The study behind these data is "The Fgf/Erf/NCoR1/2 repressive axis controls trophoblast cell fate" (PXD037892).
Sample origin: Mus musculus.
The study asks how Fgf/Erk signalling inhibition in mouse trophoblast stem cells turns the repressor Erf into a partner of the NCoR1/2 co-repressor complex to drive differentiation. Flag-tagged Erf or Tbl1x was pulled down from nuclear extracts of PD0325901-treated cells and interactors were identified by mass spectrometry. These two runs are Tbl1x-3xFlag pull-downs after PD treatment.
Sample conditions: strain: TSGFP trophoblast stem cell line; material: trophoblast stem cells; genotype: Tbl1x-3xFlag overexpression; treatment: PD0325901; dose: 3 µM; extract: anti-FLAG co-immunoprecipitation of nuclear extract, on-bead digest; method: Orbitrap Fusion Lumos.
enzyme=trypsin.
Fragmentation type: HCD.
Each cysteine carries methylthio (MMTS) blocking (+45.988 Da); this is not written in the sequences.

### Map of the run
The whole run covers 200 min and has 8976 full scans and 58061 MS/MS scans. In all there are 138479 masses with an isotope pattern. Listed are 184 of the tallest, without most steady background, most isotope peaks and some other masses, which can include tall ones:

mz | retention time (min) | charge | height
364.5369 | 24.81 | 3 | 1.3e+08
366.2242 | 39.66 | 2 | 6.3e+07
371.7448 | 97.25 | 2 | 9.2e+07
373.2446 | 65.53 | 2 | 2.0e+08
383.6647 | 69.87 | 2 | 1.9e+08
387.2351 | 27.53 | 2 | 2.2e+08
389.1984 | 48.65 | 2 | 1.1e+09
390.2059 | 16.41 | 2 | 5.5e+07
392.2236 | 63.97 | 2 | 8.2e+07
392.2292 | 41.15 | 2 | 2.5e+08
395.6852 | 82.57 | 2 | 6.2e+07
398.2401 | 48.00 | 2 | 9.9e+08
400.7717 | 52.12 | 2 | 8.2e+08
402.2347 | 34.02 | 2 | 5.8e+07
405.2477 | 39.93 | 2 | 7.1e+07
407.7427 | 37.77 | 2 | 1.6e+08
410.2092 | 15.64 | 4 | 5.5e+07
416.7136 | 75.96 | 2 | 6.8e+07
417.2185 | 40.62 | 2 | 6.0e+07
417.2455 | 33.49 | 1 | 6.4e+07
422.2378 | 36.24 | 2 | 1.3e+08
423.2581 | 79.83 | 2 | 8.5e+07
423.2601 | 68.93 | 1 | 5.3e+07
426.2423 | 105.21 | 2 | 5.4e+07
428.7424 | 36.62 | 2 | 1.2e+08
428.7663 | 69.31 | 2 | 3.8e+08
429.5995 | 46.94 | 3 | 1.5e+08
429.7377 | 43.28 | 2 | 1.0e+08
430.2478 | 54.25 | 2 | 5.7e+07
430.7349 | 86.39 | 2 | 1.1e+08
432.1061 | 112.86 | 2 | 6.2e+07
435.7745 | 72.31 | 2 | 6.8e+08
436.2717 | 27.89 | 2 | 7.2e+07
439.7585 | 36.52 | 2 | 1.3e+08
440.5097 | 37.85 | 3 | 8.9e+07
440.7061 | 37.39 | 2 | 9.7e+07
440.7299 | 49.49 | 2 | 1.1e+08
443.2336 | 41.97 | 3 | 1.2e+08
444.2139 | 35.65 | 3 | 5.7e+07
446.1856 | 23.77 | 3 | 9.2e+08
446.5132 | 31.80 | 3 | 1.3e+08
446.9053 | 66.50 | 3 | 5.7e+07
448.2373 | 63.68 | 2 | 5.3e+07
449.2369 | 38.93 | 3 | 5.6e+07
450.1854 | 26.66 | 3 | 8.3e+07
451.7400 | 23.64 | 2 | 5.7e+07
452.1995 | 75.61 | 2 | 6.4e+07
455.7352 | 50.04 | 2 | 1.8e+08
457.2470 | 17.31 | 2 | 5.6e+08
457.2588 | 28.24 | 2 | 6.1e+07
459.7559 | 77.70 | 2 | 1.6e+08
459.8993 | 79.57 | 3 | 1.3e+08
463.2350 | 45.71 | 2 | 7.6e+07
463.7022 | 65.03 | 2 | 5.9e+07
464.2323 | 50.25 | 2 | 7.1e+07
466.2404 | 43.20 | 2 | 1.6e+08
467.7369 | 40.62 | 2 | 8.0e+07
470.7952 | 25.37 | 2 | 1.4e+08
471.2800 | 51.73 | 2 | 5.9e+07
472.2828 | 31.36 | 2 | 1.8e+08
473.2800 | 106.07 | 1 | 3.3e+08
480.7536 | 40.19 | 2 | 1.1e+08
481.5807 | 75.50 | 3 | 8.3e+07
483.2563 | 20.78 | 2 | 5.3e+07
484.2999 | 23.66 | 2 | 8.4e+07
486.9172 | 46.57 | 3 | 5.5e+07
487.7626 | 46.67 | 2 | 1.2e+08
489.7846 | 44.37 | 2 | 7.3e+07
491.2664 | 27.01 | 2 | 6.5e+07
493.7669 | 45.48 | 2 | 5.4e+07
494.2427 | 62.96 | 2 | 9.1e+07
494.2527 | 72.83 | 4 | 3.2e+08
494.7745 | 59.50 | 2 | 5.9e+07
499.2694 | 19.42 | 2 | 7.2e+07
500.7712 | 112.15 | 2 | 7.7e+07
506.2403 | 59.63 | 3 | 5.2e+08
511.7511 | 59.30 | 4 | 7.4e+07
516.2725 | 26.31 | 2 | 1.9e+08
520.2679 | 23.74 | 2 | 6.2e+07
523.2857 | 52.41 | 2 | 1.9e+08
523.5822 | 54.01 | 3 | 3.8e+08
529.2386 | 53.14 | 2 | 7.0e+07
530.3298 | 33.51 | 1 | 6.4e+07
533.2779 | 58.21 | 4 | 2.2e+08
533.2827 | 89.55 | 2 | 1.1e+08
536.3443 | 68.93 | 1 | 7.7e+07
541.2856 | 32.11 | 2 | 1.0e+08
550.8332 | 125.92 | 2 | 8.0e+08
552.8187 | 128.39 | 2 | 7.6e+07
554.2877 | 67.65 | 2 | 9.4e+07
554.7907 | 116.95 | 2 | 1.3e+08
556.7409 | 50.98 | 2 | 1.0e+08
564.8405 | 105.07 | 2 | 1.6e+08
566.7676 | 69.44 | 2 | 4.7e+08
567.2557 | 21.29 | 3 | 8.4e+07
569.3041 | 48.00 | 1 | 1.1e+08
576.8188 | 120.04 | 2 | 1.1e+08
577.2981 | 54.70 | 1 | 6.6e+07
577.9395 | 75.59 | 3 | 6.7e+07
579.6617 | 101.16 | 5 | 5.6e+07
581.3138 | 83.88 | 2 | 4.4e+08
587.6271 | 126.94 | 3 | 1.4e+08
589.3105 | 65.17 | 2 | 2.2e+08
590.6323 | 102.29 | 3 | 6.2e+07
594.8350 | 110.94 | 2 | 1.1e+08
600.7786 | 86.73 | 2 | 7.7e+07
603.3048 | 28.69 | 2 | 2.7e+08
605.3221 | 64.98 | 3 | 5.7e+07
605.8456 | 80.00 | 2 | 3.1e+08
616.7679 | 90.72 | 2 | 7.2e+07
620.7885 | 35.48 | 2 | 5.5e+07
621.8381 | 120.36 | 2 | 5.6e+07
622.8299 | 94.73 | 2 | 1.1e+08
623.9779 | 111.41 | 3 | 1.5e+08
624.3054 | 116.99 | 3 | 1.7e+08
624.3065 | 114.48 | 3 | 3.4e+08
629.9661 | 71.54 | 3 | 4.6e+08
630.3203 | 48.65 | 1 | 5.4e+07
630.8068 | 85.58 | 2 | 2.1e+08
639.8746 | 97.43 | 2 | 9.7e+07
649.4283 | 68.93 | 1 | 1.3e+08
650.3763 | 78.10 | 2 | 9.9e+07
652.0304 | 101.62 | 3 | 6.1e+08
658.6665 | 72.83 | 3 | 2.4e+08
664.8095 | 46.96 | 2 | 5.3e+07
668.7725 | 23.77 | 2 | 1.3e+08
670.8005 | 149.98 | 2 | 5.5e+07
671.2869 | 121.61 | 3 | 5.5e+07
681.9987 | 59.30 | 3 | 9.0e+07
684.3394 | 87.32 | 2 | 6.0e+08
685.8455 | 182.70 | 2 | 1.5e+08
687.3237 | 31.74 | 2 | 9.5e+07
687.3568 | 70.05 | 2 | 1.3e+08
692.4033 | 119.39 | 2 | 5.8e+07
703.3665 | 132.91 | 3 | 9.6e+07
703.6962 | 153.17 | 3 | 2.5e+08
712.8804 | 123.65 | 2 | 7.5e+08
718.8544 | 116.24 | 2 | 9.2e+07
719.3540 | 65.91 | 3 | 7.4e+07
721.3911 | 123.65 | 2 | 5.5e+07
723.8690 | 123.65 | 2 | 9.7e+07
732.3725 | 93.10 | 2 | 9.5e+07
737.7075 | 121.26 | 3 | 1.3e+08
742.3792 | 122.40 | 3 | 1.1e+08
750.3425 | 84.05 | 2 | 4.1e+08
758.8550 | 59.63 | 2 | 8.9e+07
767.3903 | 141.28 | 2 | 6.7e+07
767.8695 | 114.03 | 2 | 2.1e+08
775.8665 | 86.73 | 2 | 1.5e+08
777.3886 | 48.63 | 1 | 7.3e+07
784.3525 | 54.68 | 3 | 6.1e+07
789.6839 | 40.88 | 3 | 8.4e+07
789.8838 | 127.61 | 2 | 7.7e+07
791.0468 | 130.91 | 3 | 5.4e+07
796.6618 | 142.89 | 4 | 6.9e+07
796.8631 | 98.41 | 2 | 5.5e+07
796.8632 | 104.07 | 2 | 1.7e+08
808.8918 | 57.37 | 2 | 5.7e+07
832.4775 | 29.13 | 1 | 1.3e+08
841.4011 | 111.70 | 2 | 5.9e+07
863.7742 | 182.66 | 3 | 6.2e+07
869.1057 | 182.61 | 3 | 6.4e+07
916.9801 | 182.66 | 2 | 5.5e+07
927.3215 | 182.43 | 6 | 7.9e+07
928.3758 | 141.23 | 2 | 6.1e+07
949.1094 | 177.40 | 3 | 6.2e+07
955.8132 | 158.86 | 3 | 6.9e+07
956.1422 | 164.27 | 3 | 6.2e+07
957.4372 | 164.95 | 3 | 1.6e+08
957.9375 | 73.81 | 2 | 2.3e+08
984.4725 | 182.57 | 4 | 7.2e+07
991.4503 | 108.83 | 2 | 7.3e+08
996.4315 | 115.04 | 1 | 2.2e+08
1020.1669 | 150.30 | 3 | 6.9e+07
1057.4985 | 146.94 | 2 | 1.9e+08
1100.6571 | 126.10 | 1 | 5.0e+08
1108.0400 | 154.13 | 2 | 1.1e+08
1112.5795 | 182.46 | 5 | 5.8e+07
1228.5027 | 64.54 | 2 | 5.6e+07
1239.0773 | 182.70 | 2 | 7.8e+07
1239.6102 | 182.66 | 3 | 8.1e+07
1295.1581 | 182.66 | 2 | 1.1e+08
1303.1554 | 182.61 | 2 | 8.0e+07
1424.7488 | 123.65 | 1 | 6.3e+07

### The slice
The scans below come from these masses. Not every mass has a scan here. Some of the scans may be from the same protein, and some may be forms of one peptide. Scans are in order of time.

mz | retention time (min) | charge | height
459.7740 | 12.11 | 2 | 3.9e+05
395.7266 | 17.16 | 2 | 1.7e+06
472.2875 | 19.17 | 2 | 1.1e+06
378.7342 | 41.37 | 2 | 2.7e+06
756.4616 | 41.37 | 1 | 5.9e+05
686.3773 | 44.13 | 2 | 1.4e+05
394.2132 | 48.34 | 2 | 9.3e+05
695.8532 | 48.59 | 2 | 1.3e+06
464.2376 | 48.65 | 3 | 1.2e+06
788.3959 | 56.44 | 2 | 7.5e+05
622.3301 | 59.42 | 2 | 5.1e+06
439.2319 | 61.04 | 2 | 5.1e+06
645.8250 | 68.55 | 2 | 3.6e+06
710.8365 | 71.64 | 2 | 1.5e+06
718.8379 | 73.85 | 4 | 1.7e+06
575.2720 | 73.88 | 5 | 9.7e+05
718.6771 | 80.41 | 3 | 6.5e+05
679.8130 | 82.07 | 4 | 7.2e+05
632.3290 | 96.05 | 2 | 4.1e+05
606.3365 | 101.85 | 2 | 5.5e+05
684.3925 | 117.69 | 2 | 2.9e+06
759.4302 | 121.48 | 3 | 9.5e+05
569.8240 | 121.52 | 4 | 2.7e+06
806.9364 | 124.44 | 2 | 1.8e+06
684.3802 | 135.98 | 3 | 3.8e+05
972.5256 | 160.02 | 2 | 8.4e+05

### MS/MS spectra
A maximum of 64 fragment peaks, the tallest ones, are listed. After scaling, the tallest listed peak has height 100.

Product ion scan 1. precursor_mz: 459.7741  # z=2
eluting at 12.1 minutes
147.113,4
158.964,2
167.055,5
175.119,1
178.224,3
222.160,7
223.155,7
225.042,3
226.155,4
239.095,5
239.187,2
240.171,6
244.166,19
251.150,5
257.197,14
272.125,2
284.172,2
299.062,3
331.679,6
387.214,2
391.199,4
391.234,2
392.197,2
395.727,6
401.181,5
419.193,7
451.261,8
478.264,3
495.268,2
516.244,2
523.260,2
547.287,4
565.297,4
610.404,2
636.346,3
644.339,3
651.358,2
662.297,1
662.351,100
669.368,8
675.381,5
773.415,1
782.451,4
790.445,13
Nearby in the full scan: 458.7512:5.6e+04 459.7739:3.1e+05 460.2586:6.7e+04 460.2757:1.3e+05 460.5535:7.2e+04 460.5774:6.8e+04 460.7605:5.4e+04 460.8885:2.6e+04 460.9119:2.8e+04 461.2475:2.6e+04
Best hit: KKPSSFPK
Probability correct: 99%
From: Protein ELYS (Ahctf1, Q8CJF7)
Peak labels: 147.113 is y1, 226.155 is y2-H2O, 239.187 is b2-H2O, 240.171 is b2-NH3, 244.166 is y2, 257.197 is b2, 272.125 is int. PSS, 331.679 is y6^2+, 387.214 is y7-NH3^2+, 391.234 is y3, 395.727 is y7^2+, 419.193 is int. PSSF, 451.261 is precursor-NH3^2+, 478.264 is y4, 516.244 is int. PSSFP, 547.287 is y5-H2O, 565.297 is y5, 644.339 is y6-H2O, 662.351 is y6, 675.381 is b6, 773.415 is y7-NH3, 790.445 is y7

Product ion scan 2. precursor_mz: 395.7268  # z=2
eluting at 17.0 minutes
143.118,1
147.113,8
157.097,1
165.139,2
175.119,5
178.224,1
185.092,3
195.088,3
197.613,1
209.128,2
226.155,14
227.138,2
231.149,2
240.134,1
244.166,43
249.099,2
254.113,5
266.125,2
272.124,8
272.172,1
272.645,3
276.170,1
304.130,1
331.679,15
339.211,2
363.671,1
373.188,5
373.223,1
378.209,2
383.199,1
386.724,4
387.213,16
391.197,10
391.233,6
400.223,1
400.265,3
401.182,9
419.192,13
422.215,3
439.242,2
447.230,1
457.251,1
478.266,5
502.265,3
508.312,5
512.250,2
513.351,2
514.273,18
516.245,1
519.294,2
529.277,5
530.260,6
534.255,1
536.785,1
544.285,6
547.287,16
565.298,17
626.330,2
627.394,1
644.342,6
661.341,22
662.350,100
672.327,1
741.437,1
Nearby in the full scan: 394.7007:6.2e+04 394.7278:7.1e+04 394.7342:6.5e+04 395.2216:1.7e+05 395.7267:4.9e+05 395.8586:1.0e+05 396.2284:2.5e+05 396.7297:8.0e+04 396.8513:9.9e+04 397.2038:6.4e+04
Relative to scan 1, this peptide measures about 128.09 Da lighter. The peaks in common include scan 1's y1, y2, y3, y4, y5, y6 and y6^2+. Moved by the same mass: scan 1's b6 to 547.287 (b5 here).
Best hit: KPSSFPK
Probability correct: 99%
From: Protein ELYS (Ahctf1, Q8CJF7) (or a close relative)
Peak labels: 147.113 is y1, 157.097 is int. PS-CO, 185.092 is int. PS, 209.128 is b2-NH3, 226.155 is b2, 227.138 is y2-NH3, 244.166 is y2, 254.113 is int. PSS-H2O, 272.124 is int. PSS, 331.679 is y6^2+, 373.223 is y3-H2O, 386.724 is precursor-H2O^2+, 387.213 is precursor-NH3^2+, 391.233 is y3, 400.223 is b4, 419.192 is int. PSSF, 478.266 is y4, 516.245 is int. PSSFP, 519.294 is a5, 529.277 is b5-H2O, 530.260 is b5-NH3, 547.287 is b5, 565.298 is y5, 626.330 is b6-H2O, 644.342 is b6, 662.350 is y6
Likely interfering peptide: CGHTNNLRPK, 3+, precursor 395.86. Ions: 400.265 is y3, 513.351 is y4, 627.394 is y5, 741.437 is y6

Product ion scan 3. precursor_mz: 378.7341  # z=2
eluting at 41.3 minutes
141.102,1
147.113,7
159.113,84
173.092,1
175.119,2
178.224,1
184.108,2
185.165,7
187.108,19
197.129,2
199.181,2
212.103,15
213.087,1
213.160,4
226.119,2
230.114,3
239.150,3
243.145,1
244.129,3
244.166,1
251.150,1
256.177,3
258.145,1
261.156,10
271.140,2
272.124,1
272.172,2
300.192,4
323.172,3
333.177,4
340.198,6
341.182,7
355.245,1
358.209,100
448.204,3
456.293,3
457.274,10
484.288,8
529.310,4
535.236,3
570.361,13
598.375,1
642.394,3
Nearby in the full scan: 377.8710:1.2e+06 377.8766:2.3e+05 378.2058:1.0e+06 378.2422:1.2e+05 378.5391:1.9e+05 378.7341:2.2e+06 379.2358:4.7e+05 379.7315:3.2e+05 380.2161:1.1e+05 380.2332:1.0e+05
Best hit: SVLVPNK
Probability correct: 99%
From: Protein ELYS (Ahctf1, Q8CJF7)
Peak labels: 147.113 is y1, 159.113 is a2, 184.108 is int. PN-CO, 185.165 is int. VL-CO, 187.108 is b2, 197.129 is int. VP, 212.103 is int. PN, 213.160 is int. VL, 243.145 is y2-H2O, 244.129 is y2-NH3, 261.156 is y2, 300.192 is b3, 340.198 is y3-H2O, 341.182 is y3-NH3, 358.209 is y3, 457.274 is y4, 570.361 is y5

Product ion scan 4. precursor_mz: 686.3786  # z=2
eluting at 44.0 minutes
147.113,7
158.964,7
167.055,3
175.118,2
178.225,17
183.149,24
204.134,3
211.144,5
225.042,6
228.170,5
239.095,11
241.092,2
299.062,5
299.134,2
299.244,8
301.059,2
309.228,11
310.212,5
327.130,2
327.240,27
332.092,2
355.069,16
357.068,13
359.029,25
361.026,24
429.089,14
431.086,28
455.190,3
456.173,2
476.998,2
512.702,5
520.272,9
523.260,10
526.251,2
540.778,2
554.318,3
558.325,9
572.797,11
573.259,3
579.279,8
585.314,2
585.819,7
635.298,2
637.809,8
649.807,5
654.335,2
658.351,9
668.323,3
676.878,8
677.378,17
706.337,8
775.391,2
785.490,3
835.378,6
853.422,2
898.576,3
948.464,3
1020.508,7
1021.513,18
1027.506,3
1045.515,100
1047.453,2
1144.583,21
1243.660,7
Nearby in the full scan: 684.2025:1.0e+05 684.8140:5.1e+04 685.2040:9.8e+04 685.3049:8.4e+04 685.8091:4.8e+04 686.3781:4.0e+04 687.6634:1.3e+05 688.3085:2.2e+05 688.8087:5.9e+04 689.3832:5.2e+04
Best hit: KVVPLEADGGTTGK
Probability correct: 99%
From: Protein ELYS (Ahctf1, Q8CJF7)
Peak labels: 147.113 is y1, 204.134 is y2, 211.144 is b2-NH3, 228.170 is b2, 299.244 is a3, 309.228 is b3-H2O, 310.212 is b3-NH3, 327.240 is b3, 520.272 is y6, 523.260 is y11^2+, 526.251 is int. PLEAD, 572.797 is y12^2+, 635.298 is y7, 677.378 is precursor-H2O^2+, 706.337 is y8, 835.378 is y9, 948.464 is y10, 1027.506 is y11-H2O, 1045.515 is y11, 1144.583 is y12, 1243.660 is y13

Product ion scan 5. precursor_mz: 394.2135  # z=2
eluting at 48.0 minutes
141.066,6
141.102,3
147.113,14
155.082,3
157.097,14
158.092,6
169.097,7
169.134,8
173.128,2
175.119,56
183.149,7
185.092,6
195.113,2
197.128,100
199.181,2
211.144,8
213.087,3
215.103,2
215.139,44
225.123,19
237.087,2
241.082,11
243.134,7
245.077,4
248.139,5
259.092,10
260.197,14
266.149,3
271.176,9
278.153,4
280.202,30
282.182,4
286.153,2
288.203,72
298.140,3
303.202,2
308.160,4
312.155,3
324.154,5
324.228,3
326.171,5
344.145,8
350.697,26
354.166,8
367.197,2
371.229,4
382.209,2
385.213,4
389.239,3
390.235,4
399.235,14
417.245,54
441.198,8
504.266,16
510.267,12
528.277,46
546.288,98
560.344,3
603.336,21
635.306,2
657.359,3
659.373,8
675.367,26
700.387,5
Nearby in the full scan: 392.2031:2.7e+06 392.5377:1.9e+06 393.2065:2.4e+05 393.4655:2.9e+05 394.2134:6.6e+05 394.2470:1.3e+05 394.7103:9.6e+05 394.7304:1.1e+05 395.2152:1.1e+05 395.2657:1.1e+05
Best hit: SPVDEIK
Probability correct: 90%
From: Protein ELYS (Ahctf1, Q8CJF7)
Peak labels: 147.113 is y1, 157.097 is a2, 185.092 is b2, 260.197 is y2, 266.149 is b3-H2O, 350.697 is y6^2+, 371.229 is y3-H2O, 389.239 is y3, 504.266 is y4, 603.336 is y5, 700.387 is y6

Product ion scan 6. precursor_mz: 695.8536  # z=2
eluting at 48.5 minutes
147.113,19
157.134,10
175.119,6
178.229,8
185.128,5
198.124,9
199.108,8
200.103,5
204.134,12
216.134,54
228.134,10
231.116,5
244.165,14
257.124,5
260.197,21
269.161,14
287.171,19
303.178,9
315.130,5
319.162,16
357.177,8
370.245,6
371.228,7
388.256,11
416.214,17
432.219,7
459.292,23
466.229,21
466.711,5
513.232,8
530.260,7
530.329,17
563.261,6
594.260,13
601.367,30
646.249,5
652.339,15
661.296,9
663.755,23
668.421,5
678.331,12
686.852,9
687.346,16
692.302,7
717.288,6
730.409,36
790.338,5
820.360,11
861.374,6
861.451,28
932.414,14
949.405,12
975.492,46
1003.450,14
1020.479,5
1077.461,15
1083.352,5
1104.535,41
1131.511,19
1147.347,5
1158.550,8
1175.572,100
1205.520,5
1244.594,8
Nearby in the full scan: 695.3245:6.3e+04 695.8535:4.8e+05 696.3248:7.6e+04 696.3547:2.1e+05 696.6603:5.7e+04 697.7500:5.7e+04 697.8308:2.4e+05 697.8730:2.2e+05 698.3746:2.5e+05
Best hit: SKAENMEAAAQLK
Probability correct: 99%
From: Protein ELYS (Ahctf1, Q8CJF7)
Peak labels: 147.113 is y1, 198.124 is b2-H2O, 199.108 is b2-NH3, 200.103 is int. AQ, 216.134 is b2, 260.197 is y2, 269.161 is b3-H2O, 287.171 is b3, 315.130 is int. AEN, 370.245 is y3-H2O, 371.228 is y3-NH3, 388.256 is y3, 416.214 is b4, 459.292 is y4, 466.711 is b9^2+, 513.232 is b5-NH3, 530.260 is b5, 530.329 is y5, 601.367 is y6, 652.339 is y12^2+, 661.296 is b6, 686.852 is precursor-H2O^2+, 687.346 is precursor-NH3^2+, 730.409 is y7, 790.338 is b7, 861.374 is b8, 861.451 is y8, 932.414 is b9, 975.492 is y9, 1003.450 is b10, 1104.535 is y10, 1131.511 is b11, 1158.550 is y11-NH3, 1175.572 is y11, 1244.594 is b12
Likely interfering peptide: ALQQEQEMEQR, 2+, precursor 695.32. Ions: 175.119 is y1, 185.128 is b2, 303.178 is y2, 432.219 is y3, 563.261 is y4, 692.302 is y5, 820.360 is y6, 949.405 is y7, 1077.461 is y8, 1205.520 is y9

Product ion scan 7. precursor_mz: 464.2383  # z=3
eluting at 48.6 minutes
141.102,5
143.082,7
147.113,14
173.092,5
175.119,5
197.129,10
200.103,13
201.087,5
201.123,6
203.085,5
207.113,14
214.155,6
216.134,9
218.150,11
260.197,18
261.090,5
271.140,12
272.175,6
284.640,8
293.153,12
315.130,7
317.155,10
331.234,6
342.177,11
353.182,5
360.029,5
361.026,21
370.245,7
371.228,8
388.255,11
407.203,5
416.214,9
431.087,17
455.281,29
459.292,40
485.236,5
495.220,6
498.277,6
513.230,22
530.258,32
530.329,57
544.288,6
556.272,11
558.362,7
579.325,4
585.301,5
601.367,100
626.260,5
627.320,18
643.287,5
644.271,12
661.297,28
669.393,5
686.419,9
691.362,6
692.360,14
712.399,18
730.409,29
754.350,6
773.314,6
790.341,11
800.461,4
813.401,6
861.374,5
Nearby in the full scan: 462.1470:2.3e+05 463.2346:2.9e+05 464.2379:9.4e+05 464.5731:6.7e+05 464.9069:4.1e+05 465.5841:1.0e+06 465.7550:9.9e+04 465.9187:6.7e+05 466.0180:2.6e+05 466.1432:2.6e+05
Same neutral mass as scan 6, at another charge and at about the same time. The peaks in common include scan 6's b8, y1, y2, y3, y4, y5, y6 and y7.
Best hit: SKAENMEAAAQLK
Probability correct: 99%
From: Protein ELYS (Ahctf1, Q8CJF7)
Peak labels: 143.082 is int. AA, 147.113 is y1, 173.092 is int. AE-CO, 200.103 is int. AQ, 201.087 is int. AE, 216.134 is b2, 260.197 is y2, 261.090 is int. ME, 271.140 is int. AAQ, 315.130 is int. AEN, 342.177 is int. AAAQ, 370.245 is y3-H2O, 371.228 is y3-NH3, 388.255 is y3, 416.214 is b4, 459.292 is y4, 513.230 is b5-NH3, 530.258 is b5, 530.329 is y5, 601.367 is y6, 643.287 is b6-H2O, 644.271 is b6-NH3, 661.297 is b6, 712.399 is y7-H2O, 730.409 is y7, 773.314 is b7-NH3, 790.341 is b7, 861.374 is b8

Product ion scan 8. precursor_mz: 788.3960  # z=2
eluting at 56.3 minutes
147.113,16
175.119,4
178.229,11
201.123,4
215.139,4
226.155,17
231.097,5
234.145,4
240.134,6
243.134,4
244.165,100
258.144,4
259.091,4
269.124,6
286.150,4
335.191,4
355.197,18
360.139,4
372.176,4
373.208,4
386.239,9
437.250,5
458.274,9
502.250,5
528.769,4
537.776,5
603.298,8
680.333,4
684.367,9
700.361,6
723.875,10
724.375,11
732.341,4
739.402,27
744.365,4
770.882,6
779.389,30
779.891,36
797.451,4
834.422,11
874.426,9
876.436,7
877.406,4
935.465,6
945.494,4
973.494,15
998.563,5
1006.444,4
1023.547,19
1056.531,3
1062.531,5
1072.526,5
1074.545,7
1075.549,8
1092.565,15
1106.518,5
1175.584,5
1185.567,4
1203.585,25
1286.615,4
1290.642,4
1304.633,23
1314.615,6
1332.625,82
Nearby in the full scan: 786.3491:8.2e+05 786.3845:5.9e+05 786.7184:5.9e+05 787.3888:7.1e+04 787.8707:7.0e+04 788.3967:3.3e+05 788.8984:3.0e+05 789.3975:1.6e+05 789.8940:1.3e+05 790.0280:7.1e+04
Best hit: EREVSVSSVTEEPK
Probability correct: 99%
From: Protein ELYS (Ahctf1, Q8CJF7)
Peak labels: 147.113 is y1, 201.123 is int. VT, 226.155 is y2-H2O, 231.097 is int. TE, 244.165 is y2, 259.091 is int. EE, 269.124 is b2-NH3, 286.150 is b2, 355.197 is y3-H2O, 360.139 is int. TEE, 373.208 is y3, 502.250 is y4, 528.769 is b10-H2O^2+, 537.776 is b10^2+, 603.298 is y5, 700.361 is b6, 723.875 is y13^2+, 724.375 is y13^2+ isotope, 779.389 is precursor-H2O^2+, 779.891 is precursor-H2O^2+ isotope, 874.426 is b8, 876.436 is y8, 945.494 is a9, 973.494 is b9, 1056.531 is b10-H2O, 1062.531 is y10, 1074.545 is b10, 1075.549 is b10 isotope, 1175.584 is a11, 1185.567 is b11-H2O, 1203.585 is b11, 1290.642 is y12, 1304.633 is a12, 1314.615 is b12-H2O, 1332.625 is b12

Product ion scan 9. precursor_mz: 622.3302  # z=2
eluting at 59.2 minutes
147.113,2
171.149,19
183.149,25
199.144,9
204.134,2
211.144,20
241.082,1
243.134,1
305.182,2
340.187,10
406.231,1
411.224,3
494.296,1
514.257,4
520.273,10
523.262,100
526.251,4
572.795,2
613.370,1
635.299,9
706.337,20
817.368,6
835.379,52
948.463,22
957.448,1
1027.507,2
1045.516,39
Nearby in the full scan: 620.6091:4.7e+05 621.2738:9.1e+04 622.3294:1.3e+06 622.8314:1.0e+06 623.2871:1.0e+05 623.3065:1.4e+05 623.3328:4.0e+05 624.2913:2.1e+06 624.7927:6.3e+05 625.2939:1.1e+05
Compared with scan 4, the neutral mass is about 128.10 Da lighter. Recurring here: scan 4's y6, y7, y8, y9, y10, y11, y11^2+ and y12^2+. Shifted by that mass: scan 4's b3 to 199.144 (b2 here).
Best hit: VVPLEADGGTTGK
Probability correct: 99%
From: Protein ELYS (Ahctf1, Q8CJF7)
Peak labels: 147.113 is y1, 171.149 is a2, 183.149 is int. PL-CO, 199.144 is b2, 204.134 is y2, 211.144 is int. PL, 243.134 is int. LE, 305.182 is y3, 340.187 is int. PLE, 406.231 is y4, 411.224 is int. PLEA, 514.257 is y11-H2O^2+, 520.273 is y6, 523.262 is y11^2+, 526.251 is int. PLEAD, 572.795 is y12^2+, 635.299 is y7, 706.337 is y8, 817.368 is y9-H2O, 835.379 is y9, 948.463 is y10, 1027.507 is y11-H2O, 1045.516 is y11

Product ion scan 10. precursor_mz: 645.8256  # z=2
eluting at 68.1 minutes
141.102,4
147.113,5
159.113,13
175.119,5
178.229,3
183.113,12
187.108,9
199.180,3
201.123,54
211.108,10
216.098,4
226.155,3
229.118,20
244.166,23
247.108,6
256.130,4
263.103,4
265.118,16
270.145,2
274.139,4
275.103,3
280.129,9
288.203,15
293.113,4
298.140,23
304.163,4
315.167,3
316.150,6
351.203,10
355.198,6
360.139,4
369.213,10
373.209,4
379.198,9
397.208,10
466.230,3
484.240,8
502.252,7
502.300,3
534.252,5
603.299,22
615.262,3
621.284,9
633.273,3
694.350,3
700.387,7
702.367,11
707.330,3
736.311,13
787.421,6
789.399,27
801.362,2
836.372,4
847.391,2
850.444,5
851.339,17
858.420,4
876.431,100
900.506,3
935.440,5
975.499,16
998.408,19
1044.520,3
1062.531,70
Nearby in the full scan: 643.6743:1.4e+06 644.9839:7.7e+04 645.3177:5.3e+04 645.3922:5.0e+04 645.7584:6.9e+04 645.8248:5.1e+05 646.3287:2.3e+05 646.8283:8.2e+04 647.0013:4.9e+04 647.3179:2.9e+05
Compared with scan 8, the neutral mass is about 285.14 Da lighter. Shared peaks include scan 8's y1, y2, y3, y5, y8 and y10. Moved by the same mass: scan 8's b10 to 789.399 (b8 here).
Best hit: EVSVSSVTEEPK
Probability correct: 99%
From: Protein ELYS (Ahctf1, Q8CJF7)
Peak labels: 147.113 is y1, 159.113 is int. VS-CO, 187.108 is int. VS, 201.123 is a2, 211.108 is b2-H2O, 226.155 is y2-H2O, 229.118 is b2, 244.166 is y2, 256.130 is int. SVS-H2O, 274.139 is int. SVS, 298.140 is b3-H2O, 316.150 is b3, 355.198 is y3-H2O, 360.139 is int. TEE, 373.209 is y3, 397.208 is b4-H2O, 484.240 is b5-H2O, 502.252 is b5, 603.299 is y5, 702.367 is y6, 789.399 is b8, 858.420 is y8-H2O, 876.431 is y8, 975.499 is y9, 1044.520 is y10-H2O, 1062.531 is y10

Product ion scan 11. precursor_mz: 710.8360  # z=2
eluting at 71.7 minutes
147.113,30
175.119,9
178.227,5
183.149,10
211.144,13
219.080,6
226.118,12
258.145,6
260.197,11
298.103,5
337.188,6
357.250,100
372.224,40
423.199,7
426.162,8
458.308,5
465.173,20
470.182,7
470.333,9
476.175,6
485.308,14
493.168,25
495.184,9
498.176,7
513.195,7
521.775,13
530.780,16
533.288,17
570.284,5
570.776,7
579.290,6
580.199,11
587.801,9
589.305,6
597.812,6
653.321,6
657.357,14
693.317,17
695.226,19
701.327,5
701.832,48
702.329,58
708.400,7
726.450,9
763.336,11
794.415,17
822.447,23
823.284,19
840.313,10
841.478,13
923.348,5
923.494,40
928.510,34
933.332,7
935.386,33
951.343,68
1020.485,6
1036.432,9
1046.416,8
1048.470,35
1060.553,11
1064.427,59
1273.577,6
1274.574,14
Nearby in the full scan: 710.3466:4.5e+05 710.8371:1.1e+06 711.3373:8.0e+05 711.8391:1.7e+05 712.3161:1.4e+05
Best hit: (pyro)-QDEHSDQQLPLK
Probability correct: 99%
From: Protein ELYS (Ahctf1, Q8CJF7)
Peak labels: 147.113 is y1, 183.149 is int. LP-CO, 211.144 is int. LP, 260.197 is y2, 357.250 is y3, 465.173 is a4, 470.333 is y4, 476.175 is b8^2+, 493.168 is b4, 533.288 is y9^2+, 580.199 is b5, 597.812 is y10^2+, 695.226 is b6, 701.832 is precursor-H2O^2+, 702.329 is precursor-NH3^2+, 726.450 is y6, 823.284 is b7, 841.478 is y7, 923.348 is a8, 928.510 is y8, 933.332 is b8-H2O, 951.343 is b8, 1036.432 is a9, 1046.416 is b9-H2O, 1064.427 is b9, 1274.574 is b11

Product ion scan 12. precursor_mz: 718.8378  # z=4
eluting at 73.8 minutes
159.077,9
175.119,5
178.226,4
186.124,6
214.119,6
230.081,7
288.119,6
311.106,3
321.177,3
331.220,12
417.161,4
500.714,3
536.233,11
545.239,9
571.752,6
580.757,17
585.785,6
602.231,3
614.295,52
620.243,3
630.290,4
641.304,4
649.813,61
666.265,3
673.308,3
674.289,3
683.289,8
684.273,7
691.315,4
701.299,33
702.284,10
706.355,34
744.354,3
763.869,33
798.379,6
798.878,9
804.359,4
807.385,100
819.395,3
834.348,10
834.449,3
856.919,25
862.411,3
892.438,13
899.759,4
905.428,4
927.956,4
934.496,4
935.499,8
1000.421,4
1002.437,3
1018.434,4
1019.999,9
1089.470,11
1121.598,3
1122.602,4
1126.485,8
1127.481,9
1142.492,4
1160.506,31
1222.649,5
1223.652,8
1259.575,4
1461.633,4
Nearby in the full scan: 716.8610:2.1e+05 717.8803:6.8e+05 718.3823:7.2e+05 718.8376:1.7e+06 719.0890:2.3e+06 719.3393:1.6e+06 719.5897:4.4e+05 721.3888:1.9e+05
Best hit: SAEESSKDPSAAVSDLAGGAAHTESADRR
Probability correct: 99%
From: Protein ELYS (Ahctf1, Q8CJF7)
Peak labels: 159.077 is b2, 175.119 is y1, 288.119 is b3, 331.220 is y2, 417.161 is b4, 500.714 is b10-H2O^2+, 536.233 is b11-H2O^2+, 545.239 is b11^2+, 571.752 is b12-H2O^2+, 580.757 is b12^2+, 585.785 is y11^2+, 614.295 is y12^2+, 630.290 is b13^2+, 641.304 is y13-NH3^2+, 649.813 is y13^2+, 706.355 is y14^2+, 763.869 is y15^2+, 798.379 is y16-H2O^2+, 798.878 is y16-NH3^2+, 807.385 is y16^2+, 819.395 is y25^3+, 834.348 is b8, 856.919 is y17^2+, 862.411 is y26^3+, 892.438 is y18^2+, 905.428 is y27^3+, 927.956 is y19^2+, 1000.421 is b10-H2O, 1018.434 is b10, 1019.999 is y21^2+, 1089.470 is b11, 1142.492 is b12-H2O, 1160.506 is b12, 1259.575 is b13, 1461.633 is b15

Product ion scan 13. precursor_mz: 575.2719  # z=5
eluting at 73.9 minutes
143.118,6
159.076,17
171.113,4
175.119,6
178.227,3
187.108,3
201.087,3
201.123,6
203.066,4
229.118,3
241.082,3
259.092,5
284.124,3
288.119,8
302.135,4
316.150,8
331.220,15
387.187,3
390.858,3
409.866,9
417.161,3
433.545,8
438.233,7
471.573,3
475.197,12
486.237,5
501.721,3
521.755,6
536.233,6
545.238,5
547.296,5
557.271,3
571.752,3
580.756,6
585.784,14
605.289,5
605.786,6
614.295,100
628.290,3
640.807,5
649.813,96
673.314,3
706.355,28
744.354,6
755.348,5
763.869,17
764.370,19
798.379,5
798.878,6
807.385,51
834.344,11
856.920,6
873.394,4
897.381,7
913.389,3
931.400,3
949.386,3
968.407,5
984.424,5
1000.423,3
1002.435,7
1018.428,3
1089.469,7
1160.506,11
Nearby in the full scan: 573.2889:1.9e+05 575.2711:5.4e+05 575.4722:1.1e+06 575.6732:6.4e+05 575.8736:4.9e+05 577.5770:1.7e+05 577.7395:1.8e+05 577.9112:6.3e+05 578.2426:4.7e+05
Same neutral mass as scan 12, in a different charge state and at about the same time. Recurring here: scan 12's y2, y11^2+, y12^2+, y13^2+, y14^2+, y15^2+, y16^2+ and y17^2+.
Best hit: SAEESSKDPSAAVSDLAGGAAHTESADRR
Probability correct: 99%
From: Protein ELYS (Ahctf1, Q8CJF7)
Peak labels: 143.118 is int. AV-CO, 159.076 is b2, 171.113 is int. AV, 175.119 is y1, 187.108 is int. VS, 201.087 is int. AE, 201.123 is int. DL-CO, 203.066 is int. SD, 229.118 is int. DL, 241.082 is int. EE-H2O, 259.092 is int. EE, 284.124 is int. VSD-H2O, 288.119 is b3, 302.135 is int. VSD, 316.150 is int. SDL, 331.220 is y2, 387.187 is int. SDLA, 390.858 is y11^3+, 409.866 is y12^3+, 417.161 is b4, 433.545 is y13^3+, 486.237 is y8^2+, 521.755 is y9^2+, 536.233 is b11-H2O^2+, 545.238 is b11^2+, 557.271 is y10^2+, 571.752 is b12-H2O^2+, 580.756 is b12^2+, 585.784 is y11^2+, 605.289 is y12-H2O^2+, 605.786 is y12-NH3^2+, 614.295 is y12^2+, 640.807 is y13-H2O^2+, 649.813 is y13^2+, 706.355 is y14^2+, 755.348 is y15-NH3^2+, 763.869 is y15^2+, 764.370 is y15^2+ isotope, 798.379 is y16-H2O^2+, 798.878 is y16-NH3^2+, 807.385 is y16^2+, 834.344 is b8, 856.920 is y17^2+, 913.389 is b9-H2O, 931.400 is b9, 1000.423 is b10-H2O, 1018.428 is b10, 1089.469 is b11, 1160.506 is b12

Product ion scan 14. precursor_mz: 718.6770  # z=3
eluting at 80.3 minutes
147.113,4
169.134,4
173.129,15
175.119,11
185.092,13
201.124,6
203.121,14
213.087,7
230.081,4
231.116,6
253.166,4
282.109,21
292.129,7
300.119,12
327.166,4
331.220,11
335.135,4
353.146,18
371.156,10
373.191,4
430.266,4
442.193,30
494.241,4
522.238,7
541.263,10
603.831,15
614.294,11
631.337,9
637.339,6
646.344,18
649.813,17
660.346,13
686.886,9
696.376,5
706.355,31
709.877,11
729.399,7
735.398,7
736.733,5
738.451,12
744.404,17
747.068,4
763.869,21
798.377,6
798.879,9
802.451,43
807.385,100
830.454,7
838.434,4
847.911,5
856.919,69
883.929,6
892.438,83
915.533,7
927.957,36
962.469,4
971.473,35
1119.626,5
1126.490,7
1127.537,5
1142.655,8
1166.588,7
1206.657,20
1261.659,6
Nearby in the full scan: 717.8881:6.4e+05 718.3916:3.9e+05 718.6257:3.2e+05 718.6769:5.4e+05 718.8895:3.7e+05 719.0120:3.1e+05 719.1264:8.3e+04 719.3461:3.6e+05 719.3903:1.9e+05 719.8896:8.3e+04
Against scan 12, the neutral mass is about 718.31 Da lighter. The peaks in common include scan 12's y12^2+, y13^2+, y14^2+, y15^2+, y16^2+, y17^2+, y18^2+ and y19^2+. Moved by the same mass: scan 12's b10 to 300.119 (b3 here), b11 to 371.156 (b4 here), b12 to 442.193 (b5 here), b13 to 541.263 (b6 here).
Best hit: DPSAAVSDLAGGAAHTESADRR
Probability correct: 99%
From: Protein ELYS (Ahctf1, Q8CJF7)
Peak labels: 175.119 is y1, 185.092 is a2, 213.087 is b2, 282.109 is b3-H2O, 300.119 is b3, 327.166 is int. PSAA, 331.220 is y2, 353.146 is b4-H2O, 371.156 is b4, 442.193 is b5, 541.263 is b6, 614.294 is y12^2+, 649.813 is y13^2+, 706.355 is y14^2+, 763.869 is y15^2+, 798.377 is y16-H2O^2+, 798.879 is y16-NH3^2+, 807.385 is y16^2+, 847.911 is y17-H2O^2+, 856.919 is y17^2+, 883.929 is y18-NH3^2+, 892.438 is y18^2+, 927.957 is y19^2+, 962.469 is y20-H2O^2+, 971.473 is y8
Likely interfering peptide: MVSGFIPM(ox)KPSVK, 2+, precursor 718.89. Ions: 147.113 is y1, 231.116 is b2, 430.266 is y4, 522.238 is b5, 802.451 is y7, 915.533 is y8, 1119.626 is y10, 1206.657 is y11

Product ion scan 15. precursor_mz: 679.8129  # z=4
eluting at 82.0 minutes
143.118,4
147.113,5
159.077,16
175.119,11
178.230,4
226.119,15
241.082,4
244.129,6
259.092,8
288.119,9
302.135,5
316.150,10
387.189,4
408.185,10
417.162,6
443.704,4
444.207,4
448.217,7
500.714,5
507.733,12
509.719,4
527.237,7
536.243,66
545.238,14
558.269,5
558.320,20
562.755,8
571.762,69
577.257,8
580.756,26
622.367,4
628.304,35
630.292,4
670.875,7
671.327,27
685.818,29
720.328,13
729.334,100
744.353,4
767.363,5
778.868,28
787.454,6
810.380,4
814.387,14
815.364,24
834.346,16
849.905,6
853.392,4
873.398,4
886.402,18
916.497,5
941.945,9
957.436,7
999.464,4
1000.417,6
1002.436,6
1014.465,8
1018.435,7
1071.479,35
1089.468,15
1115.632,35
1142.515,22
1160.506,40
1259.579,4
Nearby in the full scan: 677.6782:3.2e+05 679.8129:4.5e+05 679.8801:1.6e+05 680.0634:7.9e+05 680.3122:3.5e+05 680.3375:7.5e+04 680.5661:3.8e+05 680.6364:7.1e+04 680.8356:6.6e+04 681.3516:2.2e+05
Compared with scan 12, the neutral mass is about 156.10 Da lighter. Recurring here: that scan's b10, b11, b11^2+, b12, b12^2+, b13, b13^2+ and y1. Shifted by that mass, divided by the ion's charge: that scan's y11^2+ to 507.733 (y10^2+ here), y12^2+ to 536.243 (y11^2+ here), y13^2+ to 571.762 (y12^2+ here), y14^2+ to 628.304 (y13^2+ here), y15^2+ to 685.818 (y14^2+ here).
Best hit: SAEESSKDPSAAVSDLAGGAAHTESADR
Probability correct: 99%
From: Protein ELYS (Ahctf1, Q8CJF7)
Peak labels: 159.077 is b2, 175.119 is y1, 241.082 is int. EE-H2O, 244.129 is int. KD, 259.092 is int. EE, 288.119 is b3, 302.135 is int. VSD, 316.150 is int. SDL, 387.189 is int. SDLA, 408.185 is y7^2+, 417.162 is b4, 443.704 is y8^2+, 444.207 is y8^2+ isotope, 448.217 is y4, 500.714 is b10-H2O^2+, 507.733 is y10^2+, 509.719 is b10^2+, 527.237 is y11-H2O^2+, 536.243 is y11^2+, 545.238 is b11^2+, 562.755 is y12-H2O^2+, 571.762 is y12^2+, 577.257 is y5, 580.756 is b12^2+, 628.304 is y13^2+, 630.292 is b13^2+, 685.818 is y14^2+, 720.328 is y15-H2O^2+, 729.334 is y15^2+, 767.363 is y24^3+, 778.868 is y16^2+, 810.380 is y25^3+, 814.387 is y17^2+, 815.364 is y7, 834.346 is b8, 849.905 is y18^2+, 853.392 is y26^3+, 886.402 is y8, 941.945 is y20^2+, 957.436 is y9, 999.464 is y21^2+, 1000.417 is b10-H2O, 1014.465 is y10, 1018.435 is b10, 1071.479 is y11, 1089.468 is b11, 1142.515 is y12, 1160.506 is b12, 1259.579 is b13

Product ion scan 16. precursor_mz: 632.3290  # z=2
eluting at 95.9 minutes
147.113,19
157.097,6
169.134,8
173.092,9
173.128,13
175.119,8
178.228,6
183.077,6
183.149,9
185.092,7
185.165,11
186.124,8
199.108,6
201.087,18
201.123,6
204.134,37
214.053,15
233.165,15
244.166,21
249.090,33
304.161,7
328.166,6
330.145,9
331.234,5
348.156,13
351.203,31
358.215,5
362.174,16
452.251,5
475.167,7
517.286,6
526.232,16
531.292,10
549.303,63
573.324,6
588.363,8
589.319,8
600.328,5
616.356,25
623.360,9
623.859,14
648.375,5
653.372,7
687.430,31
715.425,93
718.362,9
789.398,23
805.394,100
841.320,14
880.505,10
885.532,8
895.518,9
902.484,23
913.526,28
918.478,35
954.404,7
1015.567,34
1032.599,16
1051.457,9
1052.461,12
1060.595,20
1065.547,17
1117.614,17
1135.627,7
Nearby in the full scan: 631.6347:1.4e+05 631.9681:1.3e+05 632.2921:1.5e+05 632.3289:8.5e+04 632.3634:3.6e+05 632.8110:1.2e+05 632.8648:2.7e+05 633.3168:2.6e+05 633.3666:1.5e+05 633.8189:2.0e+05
Best hit: TM(ox)LLTDISEPK
Probability correct: 99%
From: Protein ELYS (Ahctf1, Q8CJF7)
Peak labels: 147.113 is y1, 185.092 is b2-CH4SO, 244.166 is y2, 249.090 is b2, 362.174 is b3, 573.324 is y5, 600.328 is precursor-CH4SO^2+, 789.398 is y7, 902.484 is y8, 1015.567 is y9
Likely interfering peptide: RFVNVVPTFGK, 2+, precursor 632.36. Ions: 204.134 is y2, 351.203 is y3, 452.251 is y4, 517.286 is b4, 549.303 is y5, 616.356 is b5, 648.375 is y6, 715.425 is b6, 913.526 is b8, 1060.595 is b9, 1117.614 is b10

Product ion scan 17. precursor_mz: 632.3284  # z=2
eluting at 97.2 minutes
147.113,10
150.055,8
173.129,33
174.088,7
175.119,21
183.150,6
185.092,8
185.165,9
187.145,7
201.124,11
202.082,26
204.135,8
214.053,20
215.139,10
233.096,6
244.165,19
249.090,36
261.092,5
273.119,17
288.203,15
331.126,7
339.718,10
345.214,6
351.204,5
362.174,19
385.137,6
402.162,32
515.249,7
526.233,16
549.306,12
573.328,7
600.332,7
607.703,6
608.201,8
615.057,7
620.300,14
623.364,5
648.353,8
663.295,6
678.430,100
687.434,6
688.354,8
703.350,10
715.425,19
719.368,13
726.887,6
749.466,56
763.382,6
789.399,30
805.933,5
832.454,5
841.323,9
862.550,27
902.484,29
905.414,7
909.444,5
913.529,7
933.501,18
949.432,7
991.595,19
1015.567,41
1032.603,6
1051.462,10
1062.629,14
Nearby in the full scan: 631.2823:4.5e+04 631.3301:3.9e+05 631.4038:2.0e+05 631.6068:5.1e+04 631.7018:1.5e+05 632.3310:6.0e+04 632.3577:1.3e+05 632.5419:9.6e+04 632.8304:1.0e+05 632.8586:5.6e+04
The same precursor as scan 16. Shared peaks include that scan's b2, b3, y1, y2, y5, y7, y8 and y9.
Best hit: TM(ox)LLTDISEPK
Probability correct: 99%
From: Protein ELYS (Ahctf1, Q8CJF7)
Peak labels: 147.113 is y1, 185.092 is b2-CH4SO, 244.165 is y2, 249.090 is b2, 362.174 is b3, 573.328 is y5, 600.332 is precursor-CH4SO^2+, 688.354 is y6, 789.399 is y7, 902.484 is y8, 1015.567 is y9

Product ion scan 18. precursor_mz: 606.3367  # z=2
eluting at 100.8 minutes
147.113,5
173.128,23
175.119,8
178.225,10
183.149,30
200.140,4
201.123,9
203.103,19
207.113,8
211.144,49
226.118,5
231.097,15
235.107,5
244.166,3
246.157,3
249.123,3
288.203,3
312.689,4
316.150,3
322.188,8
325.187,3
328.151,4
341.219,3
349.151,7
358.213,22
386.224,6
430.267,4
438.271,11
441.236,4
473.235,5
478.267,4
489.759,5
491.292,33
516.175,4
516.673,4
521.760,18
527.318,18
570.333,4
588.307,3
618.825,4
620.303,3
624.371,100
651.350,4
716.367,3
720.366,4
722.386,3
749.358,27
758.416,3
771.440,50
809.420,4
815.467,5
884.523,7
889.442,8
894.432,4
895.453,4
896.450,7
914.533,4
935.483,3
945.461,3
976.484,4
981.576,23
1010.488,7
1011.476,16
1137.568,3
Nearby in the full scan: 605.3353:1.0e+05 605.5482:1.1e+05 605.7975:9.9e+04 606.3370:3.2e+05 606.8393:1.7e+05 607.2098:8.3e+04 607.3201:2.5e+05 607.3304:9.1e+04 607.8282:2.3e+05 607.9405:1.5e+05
Best hit: TEPLFPPPSVK
Probability correct: 99%
From: Protein ELYS (Ahctf1, Q8CJF7)
Peak labels: 147.113 is y1, 183.149 is int. PL-CO, 203.103 is a2, 211.144 is int. PL, 231.097 is b2, 312.689 is y6^2+, 328.151 is b3, 358.213 is int. PLF, 386.224 is y7^2+, 430.267 is y4, 441.236 is b4, 478.267 is int. PPPSV, 491.292 is y9^2+, 527.318 is y5, 588.307 is b5, 624.371 is y6, 771.440 is y7, 884.523 is y8, 981.576 is y9

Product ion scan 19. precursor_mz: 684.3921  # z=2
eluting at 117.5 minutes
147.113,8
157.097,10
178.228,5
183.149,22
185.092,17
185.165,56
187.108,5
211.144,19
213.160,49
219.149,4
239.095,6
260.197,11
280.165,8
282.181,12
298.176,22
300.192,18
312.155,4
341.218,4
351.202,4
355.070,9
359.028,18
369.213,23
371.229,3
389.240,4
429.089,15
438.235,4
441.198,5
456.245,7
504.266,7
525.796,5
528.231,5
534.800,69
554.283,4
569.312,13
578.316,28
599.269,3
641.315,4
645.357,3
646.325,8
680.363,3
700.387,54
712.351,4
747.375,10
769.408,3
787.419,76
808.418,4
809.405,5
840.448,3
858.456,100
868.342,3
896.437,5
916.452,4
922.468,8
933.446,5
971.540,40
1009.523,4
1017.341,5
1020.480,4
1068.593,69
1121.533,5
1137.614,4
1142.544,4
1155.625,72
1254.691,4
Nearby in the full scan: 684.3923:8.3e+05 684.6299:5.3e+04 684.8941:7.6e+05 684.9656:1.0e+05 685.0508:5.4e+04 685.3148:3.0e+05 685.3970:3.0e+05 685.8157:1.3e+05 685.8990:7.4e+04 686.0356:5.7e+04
Compared with scan 5, this peptide measures about 580.36 Da heavier. The peaks in common include scan 5's y1, y2, y3, y4 and y6.
Best hit: LVSPLASPVDEIK
Probability correct: 99%
From: Protein ELYS (Ahctf1, Q8CJF7)
Peak labels: 147.113 is y1, 157.097 is int. SP-CO, 183.149 is int. PL-CO, 185.092 is int. SP, 185.165 is a2, 187.108 is int. VS, 211.144 is int. PL, 213.160 is b2, 260.197 is y2, 280.165 is int. SPL-H2O, 282.181 is b3-H2O, 298.176 is int. SPL, 300.192 is b3, 312.155 is int. PVD, 369.213 is int. SPLA, 371.229 is y3-H2O, 389.240 is y3, 441.198 is int. PVDE, 504.266 is y4, 525.796 is y10-H2O^2+, 534.800 is y10^2+, 554.283 is int. PVDEI, 569.312 is y11-H2O^2+, 578.316 is y11^2+, 700.387 is y6, 769.408 is y7-H2O, 787.419 is y7, 840.448 is y8-H2O, 858.456 is y8, 971.540 is y9, 1068.593 is y10, 1137.614 is y11-H2O, 1155.625 is y11, 1254.691 is y12

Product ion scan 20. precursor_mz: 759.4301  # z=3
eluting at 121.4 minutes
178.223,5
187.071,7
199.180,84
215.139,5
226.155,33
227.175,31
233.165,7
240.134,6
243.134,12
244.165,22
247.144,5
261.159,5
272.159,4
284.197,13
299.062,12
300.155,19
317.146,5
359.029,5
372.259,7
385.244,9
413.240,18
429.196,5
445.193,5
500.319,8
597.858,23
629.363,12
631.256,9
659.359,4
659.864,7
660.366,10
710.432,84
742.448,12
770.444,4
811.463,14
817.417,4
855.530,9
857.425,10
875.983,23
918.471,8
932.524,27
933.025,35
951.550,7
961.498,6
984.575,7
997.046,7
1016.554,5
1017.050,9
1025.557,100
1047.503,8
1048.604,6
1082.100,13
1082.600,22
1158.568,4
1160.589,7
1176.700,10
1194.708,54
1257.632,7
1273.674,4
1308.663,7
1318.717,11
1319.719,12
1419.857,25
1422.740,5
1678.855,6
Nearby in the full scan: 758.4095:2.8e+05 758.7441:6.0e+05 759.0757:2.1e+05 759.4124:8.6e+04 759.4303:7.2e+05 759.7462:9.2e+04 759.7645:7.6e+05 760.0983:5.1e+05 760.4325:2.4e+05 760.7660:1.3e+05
Best hit: LLGELESDPKPLEIIEQKPK
Probability correct: 99%
From: Protein ELYS (Ahctf1, Q8CJF7)
Peak labels: 187.071 is int. GE, 199.180 is a2, 215.139 is int. EL-CO, 226.155 is y2-H2O, 227.175 is b2, 243.134 is int. EL, 244.165 is y2, 284.197 is b3, 300.155 is int. LGE, 372.259 is y3, 385.244 is a4, 413.240 is b4, 429.196 is int. GELE, 445.193 is int. LESD, 500.319 is y4, 597.858 is y10^2+, 629.363 is y5, 710.432 is y12^2+, 742.448 is y6, 811.463 is y14^2+, 855.530 is y7, 857.425 is b8, 875.983 is y15^2+, 932.524 is y16^2+, 933.025 is y16^2+ isotope, 984.575 is y8, 997.046 is y17^2+, 1016.554 is y18-H2O^2+, 1017.050 is y18-H2O^2+ isotope, 1025.557 is y18^2+, 1082.100 is y19^2+, 1082.600 is y19^2+ isotope, 1176.700 is y10-H2O, 1194.708 is y10, 1419.857 is y12

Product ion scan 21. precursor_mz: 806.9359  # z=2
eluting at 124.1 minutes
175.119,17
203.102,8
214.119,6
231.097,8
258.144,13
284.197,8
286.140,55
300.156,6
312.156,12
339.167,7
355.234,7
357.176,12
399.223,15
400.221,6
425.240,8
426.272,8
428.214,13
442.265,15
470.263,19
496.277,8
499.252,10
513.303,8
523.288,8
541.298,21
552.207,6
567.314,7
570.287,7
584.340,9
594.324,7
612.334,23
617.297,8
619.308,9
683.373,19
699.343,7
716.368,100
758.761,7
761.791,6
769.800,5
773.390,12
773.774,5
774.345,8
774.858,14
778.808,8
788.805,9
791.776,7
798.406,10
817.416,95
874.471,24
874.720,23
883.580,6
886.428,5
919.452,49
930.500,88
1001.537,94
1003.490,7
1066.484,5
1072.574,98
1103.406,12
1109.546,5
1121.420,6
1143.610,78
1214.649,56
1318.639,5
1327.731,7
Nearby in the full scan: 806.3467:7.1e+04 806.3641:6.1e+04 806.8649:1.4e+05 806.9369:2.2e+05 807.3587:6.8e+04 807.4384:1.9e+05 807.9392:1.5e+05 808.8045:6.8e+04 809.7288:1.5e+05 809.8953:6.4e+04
Best hit: DGLLAAAALTPSAQGTR
Probability correct: 99%
From: Protein ELYS (Ahctf1, Q8CJF7)
Peak labels: 175.119 is y1, 214.119 is int. AAA, 258.144 is a3, 284.197 is int. GLL, 286.140 is b3, 355.234 is int. GLLA, 357.176 is int. TPSA, 399.223 is b4, 442.265 is a5, 470.263 is b5, 513.303 is a6, 523.288 is b6-H2O, 541.298 is b6, 584.340 is a7, 594.324 is b7-H2O, 612.334 is b7, 683.373 is b8, 699.343 is y7-NH3, 716.368 is y7, 817.416 is y8, 930.500 is y9, 1001.537 is y10, 1072.574 is y11, 1143.610 is y12, 1214.649 is y13, 1327.731 is y14

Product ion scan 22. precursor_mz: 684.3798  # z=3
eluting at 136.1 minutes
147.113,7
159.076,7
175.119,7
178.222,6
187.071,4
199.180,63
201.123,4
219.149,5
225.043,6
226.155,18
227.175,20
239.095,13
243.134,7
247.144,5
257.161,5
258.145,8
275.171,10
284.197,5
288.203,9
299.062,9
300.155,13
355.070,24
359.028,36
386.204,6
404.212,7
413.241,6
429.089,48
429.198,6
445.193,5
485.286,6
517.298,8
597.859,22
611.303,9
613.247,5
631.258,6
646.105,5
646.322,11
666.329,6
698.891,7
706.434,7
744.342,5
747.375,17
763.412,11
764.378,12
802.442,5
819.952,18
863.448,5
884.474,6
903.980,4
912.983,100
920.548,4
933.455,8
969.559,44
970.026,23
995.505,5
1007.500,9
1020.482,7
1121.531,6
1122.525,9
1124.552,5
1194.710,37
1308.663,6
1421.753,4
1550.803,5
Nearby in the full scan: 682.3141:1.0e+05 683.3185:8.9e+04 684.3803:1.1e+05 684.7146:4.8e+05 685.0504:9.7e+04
Compared with scan 20, the neutral mass is about 225.15 Da lighter. Recurring here: scan 20's b2, b3 and b4. Moved by the same mass: scan 20's y3 to 147.113 (y1 here), y4 to 275.171 (y2 here), y5 to 404.212 (y3 here), y6 to 517.298 (y4 here), y10 to 969.559 (y8 here).
Best hit: LLGELESDPKPLEIIEQK
Probability correct: 99%
From: Protein ELYS (Ahctf1, Q8CJF7)
Peak labels: 147.113 is y1, 159.076 is int. GE-CO, 187.071 is int. GE, 199.180 is a2, 226.155 is int. PK, 227.175 is b2, 243.134 is int. EL, 257.161 is y2-H2O, 258.145 is y2-NH3, 275.171 is y2, 284.197 is b3, 300.155 is int. LGE, 386.204 is y3-H2O, 404.212 is y3, 413.241 is b4, 429.198 is int. GELE, 445.193 is int. LESD, 485.286 is y8^2+, 517.298 is y4, 597.859 is y10^2+, 698.891 is y12^2+, 763.412 is y13^2+, 819.952 is y14^2+, 884.474 is y15^2+, 903.980 is y16-H2O^2+, 912.983 is y16^2+, 969.559 is y8, 1194.710 is y10, 1421.753 is b13

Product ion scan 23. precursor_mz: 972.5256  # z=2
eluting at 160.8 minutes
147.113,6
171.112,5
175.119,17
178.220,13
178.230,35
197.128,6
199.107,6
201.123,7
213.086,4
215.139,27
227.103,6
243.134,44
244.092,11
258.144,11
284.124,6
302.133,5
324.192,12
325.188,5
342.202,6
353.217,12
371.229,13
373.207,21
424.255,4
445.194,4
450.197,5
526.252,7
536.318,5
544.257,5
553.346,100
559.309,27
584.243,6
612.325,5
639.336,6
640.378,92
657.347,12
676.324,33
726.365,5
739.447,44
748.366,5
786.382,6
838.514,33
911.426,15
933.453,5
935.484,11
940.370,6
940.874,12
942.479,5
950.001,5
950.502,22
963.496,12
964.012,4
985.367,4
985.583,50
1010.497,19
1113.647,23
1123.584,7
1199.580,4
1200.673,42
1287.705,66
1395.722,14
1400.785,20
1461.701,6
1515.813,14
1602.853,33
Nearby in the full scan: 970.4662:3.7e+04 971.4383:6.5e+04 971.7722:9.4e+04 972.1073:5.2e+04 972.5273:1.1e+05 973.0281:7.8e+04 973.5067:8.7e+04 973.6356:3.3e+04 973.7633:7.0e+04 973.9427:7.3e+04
Best hit: ELVSDLSSQFVVSPPALR
Probability correct: 75%
Alternative assignments: ELVSDISSQFVVSPPALR 25%
From: Protein ELYS (Ahctf1, Q8CJF7)
Peak labels, assuming the first: 175.119 is y1, 201.123 is int. LS, 215.139 is a2, 243.134 is b2, 284.124 is int. VSD-H2O, 302.133 is int. VSD, 324.192 is b3-H2O, 342.202 is b3, 450.197 is int. SSQF, 526.252 is b5-H2O, 536.318 is y5-NH3, 544.257 is b5, 553.346 is y5, 639.336 is b6-H2O, 640.378 is y6, 657.347 is b6, 726.365 is b7-H2O, 739.447 is y7, 838.514 is y8, 964.012 is precursor-NH3^2+, 985.583 is y9, 1113.647 is y10, 1200.673 is y11, 1287.705 is y12, 1400.785 is y13, 1515.813 is y14, 1602.853 is y15

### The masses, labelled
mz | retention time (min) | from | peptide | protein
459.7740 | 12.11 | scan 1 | KKPSSFPK | Ahctf1
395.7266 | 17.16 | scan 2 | KPSSFPK | Ahctf1 (or a close relative)
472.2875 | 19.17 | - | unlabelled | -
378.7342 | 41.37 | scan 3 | SVLVPNK | Ahctf1
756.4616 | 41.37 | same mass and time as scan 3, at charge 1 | SVLVPNK | Ahctf1
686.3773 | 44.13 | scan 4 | KVVPLEADGGTTGK | Ahctf1
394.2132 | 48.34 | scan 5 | SPVDEIK | Ahctf1
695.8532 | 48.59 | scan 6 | SKAENMEAAAQLK | Ahctf1
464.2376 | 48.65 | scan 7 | SKAENMEAAAQLK | Ahctf1
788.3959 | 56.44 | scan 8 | EREVSVSSVTEEPK | Ahctf1
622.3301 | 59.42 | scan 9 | VVPLEADGGTTGK | Ahctf1
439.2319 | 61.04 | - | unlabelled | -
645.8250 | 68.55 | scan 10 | EVSVSSVTEEPK | Ahctf1
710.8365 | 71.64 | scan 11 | (pyro)-QDEHSDQQLPLK | Ahctf1
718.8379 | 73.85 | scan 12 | SAEESSKDPSAAVSDLAGGAAHTESADRR | Ahctf1
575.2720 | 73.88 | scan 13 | SAEESSKDPSAAVSDLAGGAAHTESADRR | Ahctf1
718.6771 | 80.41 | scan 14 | DPSAAVSDLAGGAAHTESADRR | Ahctf1
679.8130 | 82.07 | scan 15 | SAEESSKDPSAAVSDLAGGAAHTESADR | Ahctf1
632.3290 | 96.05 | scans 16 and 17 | TM(ox)LLTDISEPK | Ahctf1
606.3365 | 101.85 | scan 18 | TEPLFPPPSVK | Ahctf1
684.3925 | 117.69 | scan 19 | LVSPLASPVDEIK | Ahctf1
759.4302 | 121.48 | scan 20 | LLGELESDPKPLEIIEQKPK | Ahctf1
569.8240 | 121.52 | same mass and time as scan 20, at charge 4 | LLGELESDPKPLEIIEQKPK | Ahctf1
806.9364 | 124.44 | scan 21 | DGLLAAAALTPSAQGTR | Ahctf1
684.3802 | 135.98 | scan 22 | LLGELESDPKPLEIIEQK | Ahctf1
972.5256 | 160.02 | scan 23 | ELVSDLSSQFVVSPPALR (I or L uncertain) | Ahctf1

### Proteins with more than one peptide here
- Scans 1, 2, 3, 4, 5, 6, 7, 8, 9, 10, 11, 12, 13, 14, 15, 16, 17, 18, 19, 20, 21, 22 and 23: 20 peptides of Protein ELYS (Ahctf1, Q8CJF7). These scans cover residues 1907-1918, 1924-1937, 1963-1976, 2007-2013, 2029-2074, 2080-2101, 2107-2137, 2149-2168, 2196-2208 and 2228-2235 of its 2243 residues. 1 of the peptides could also come from a close relative.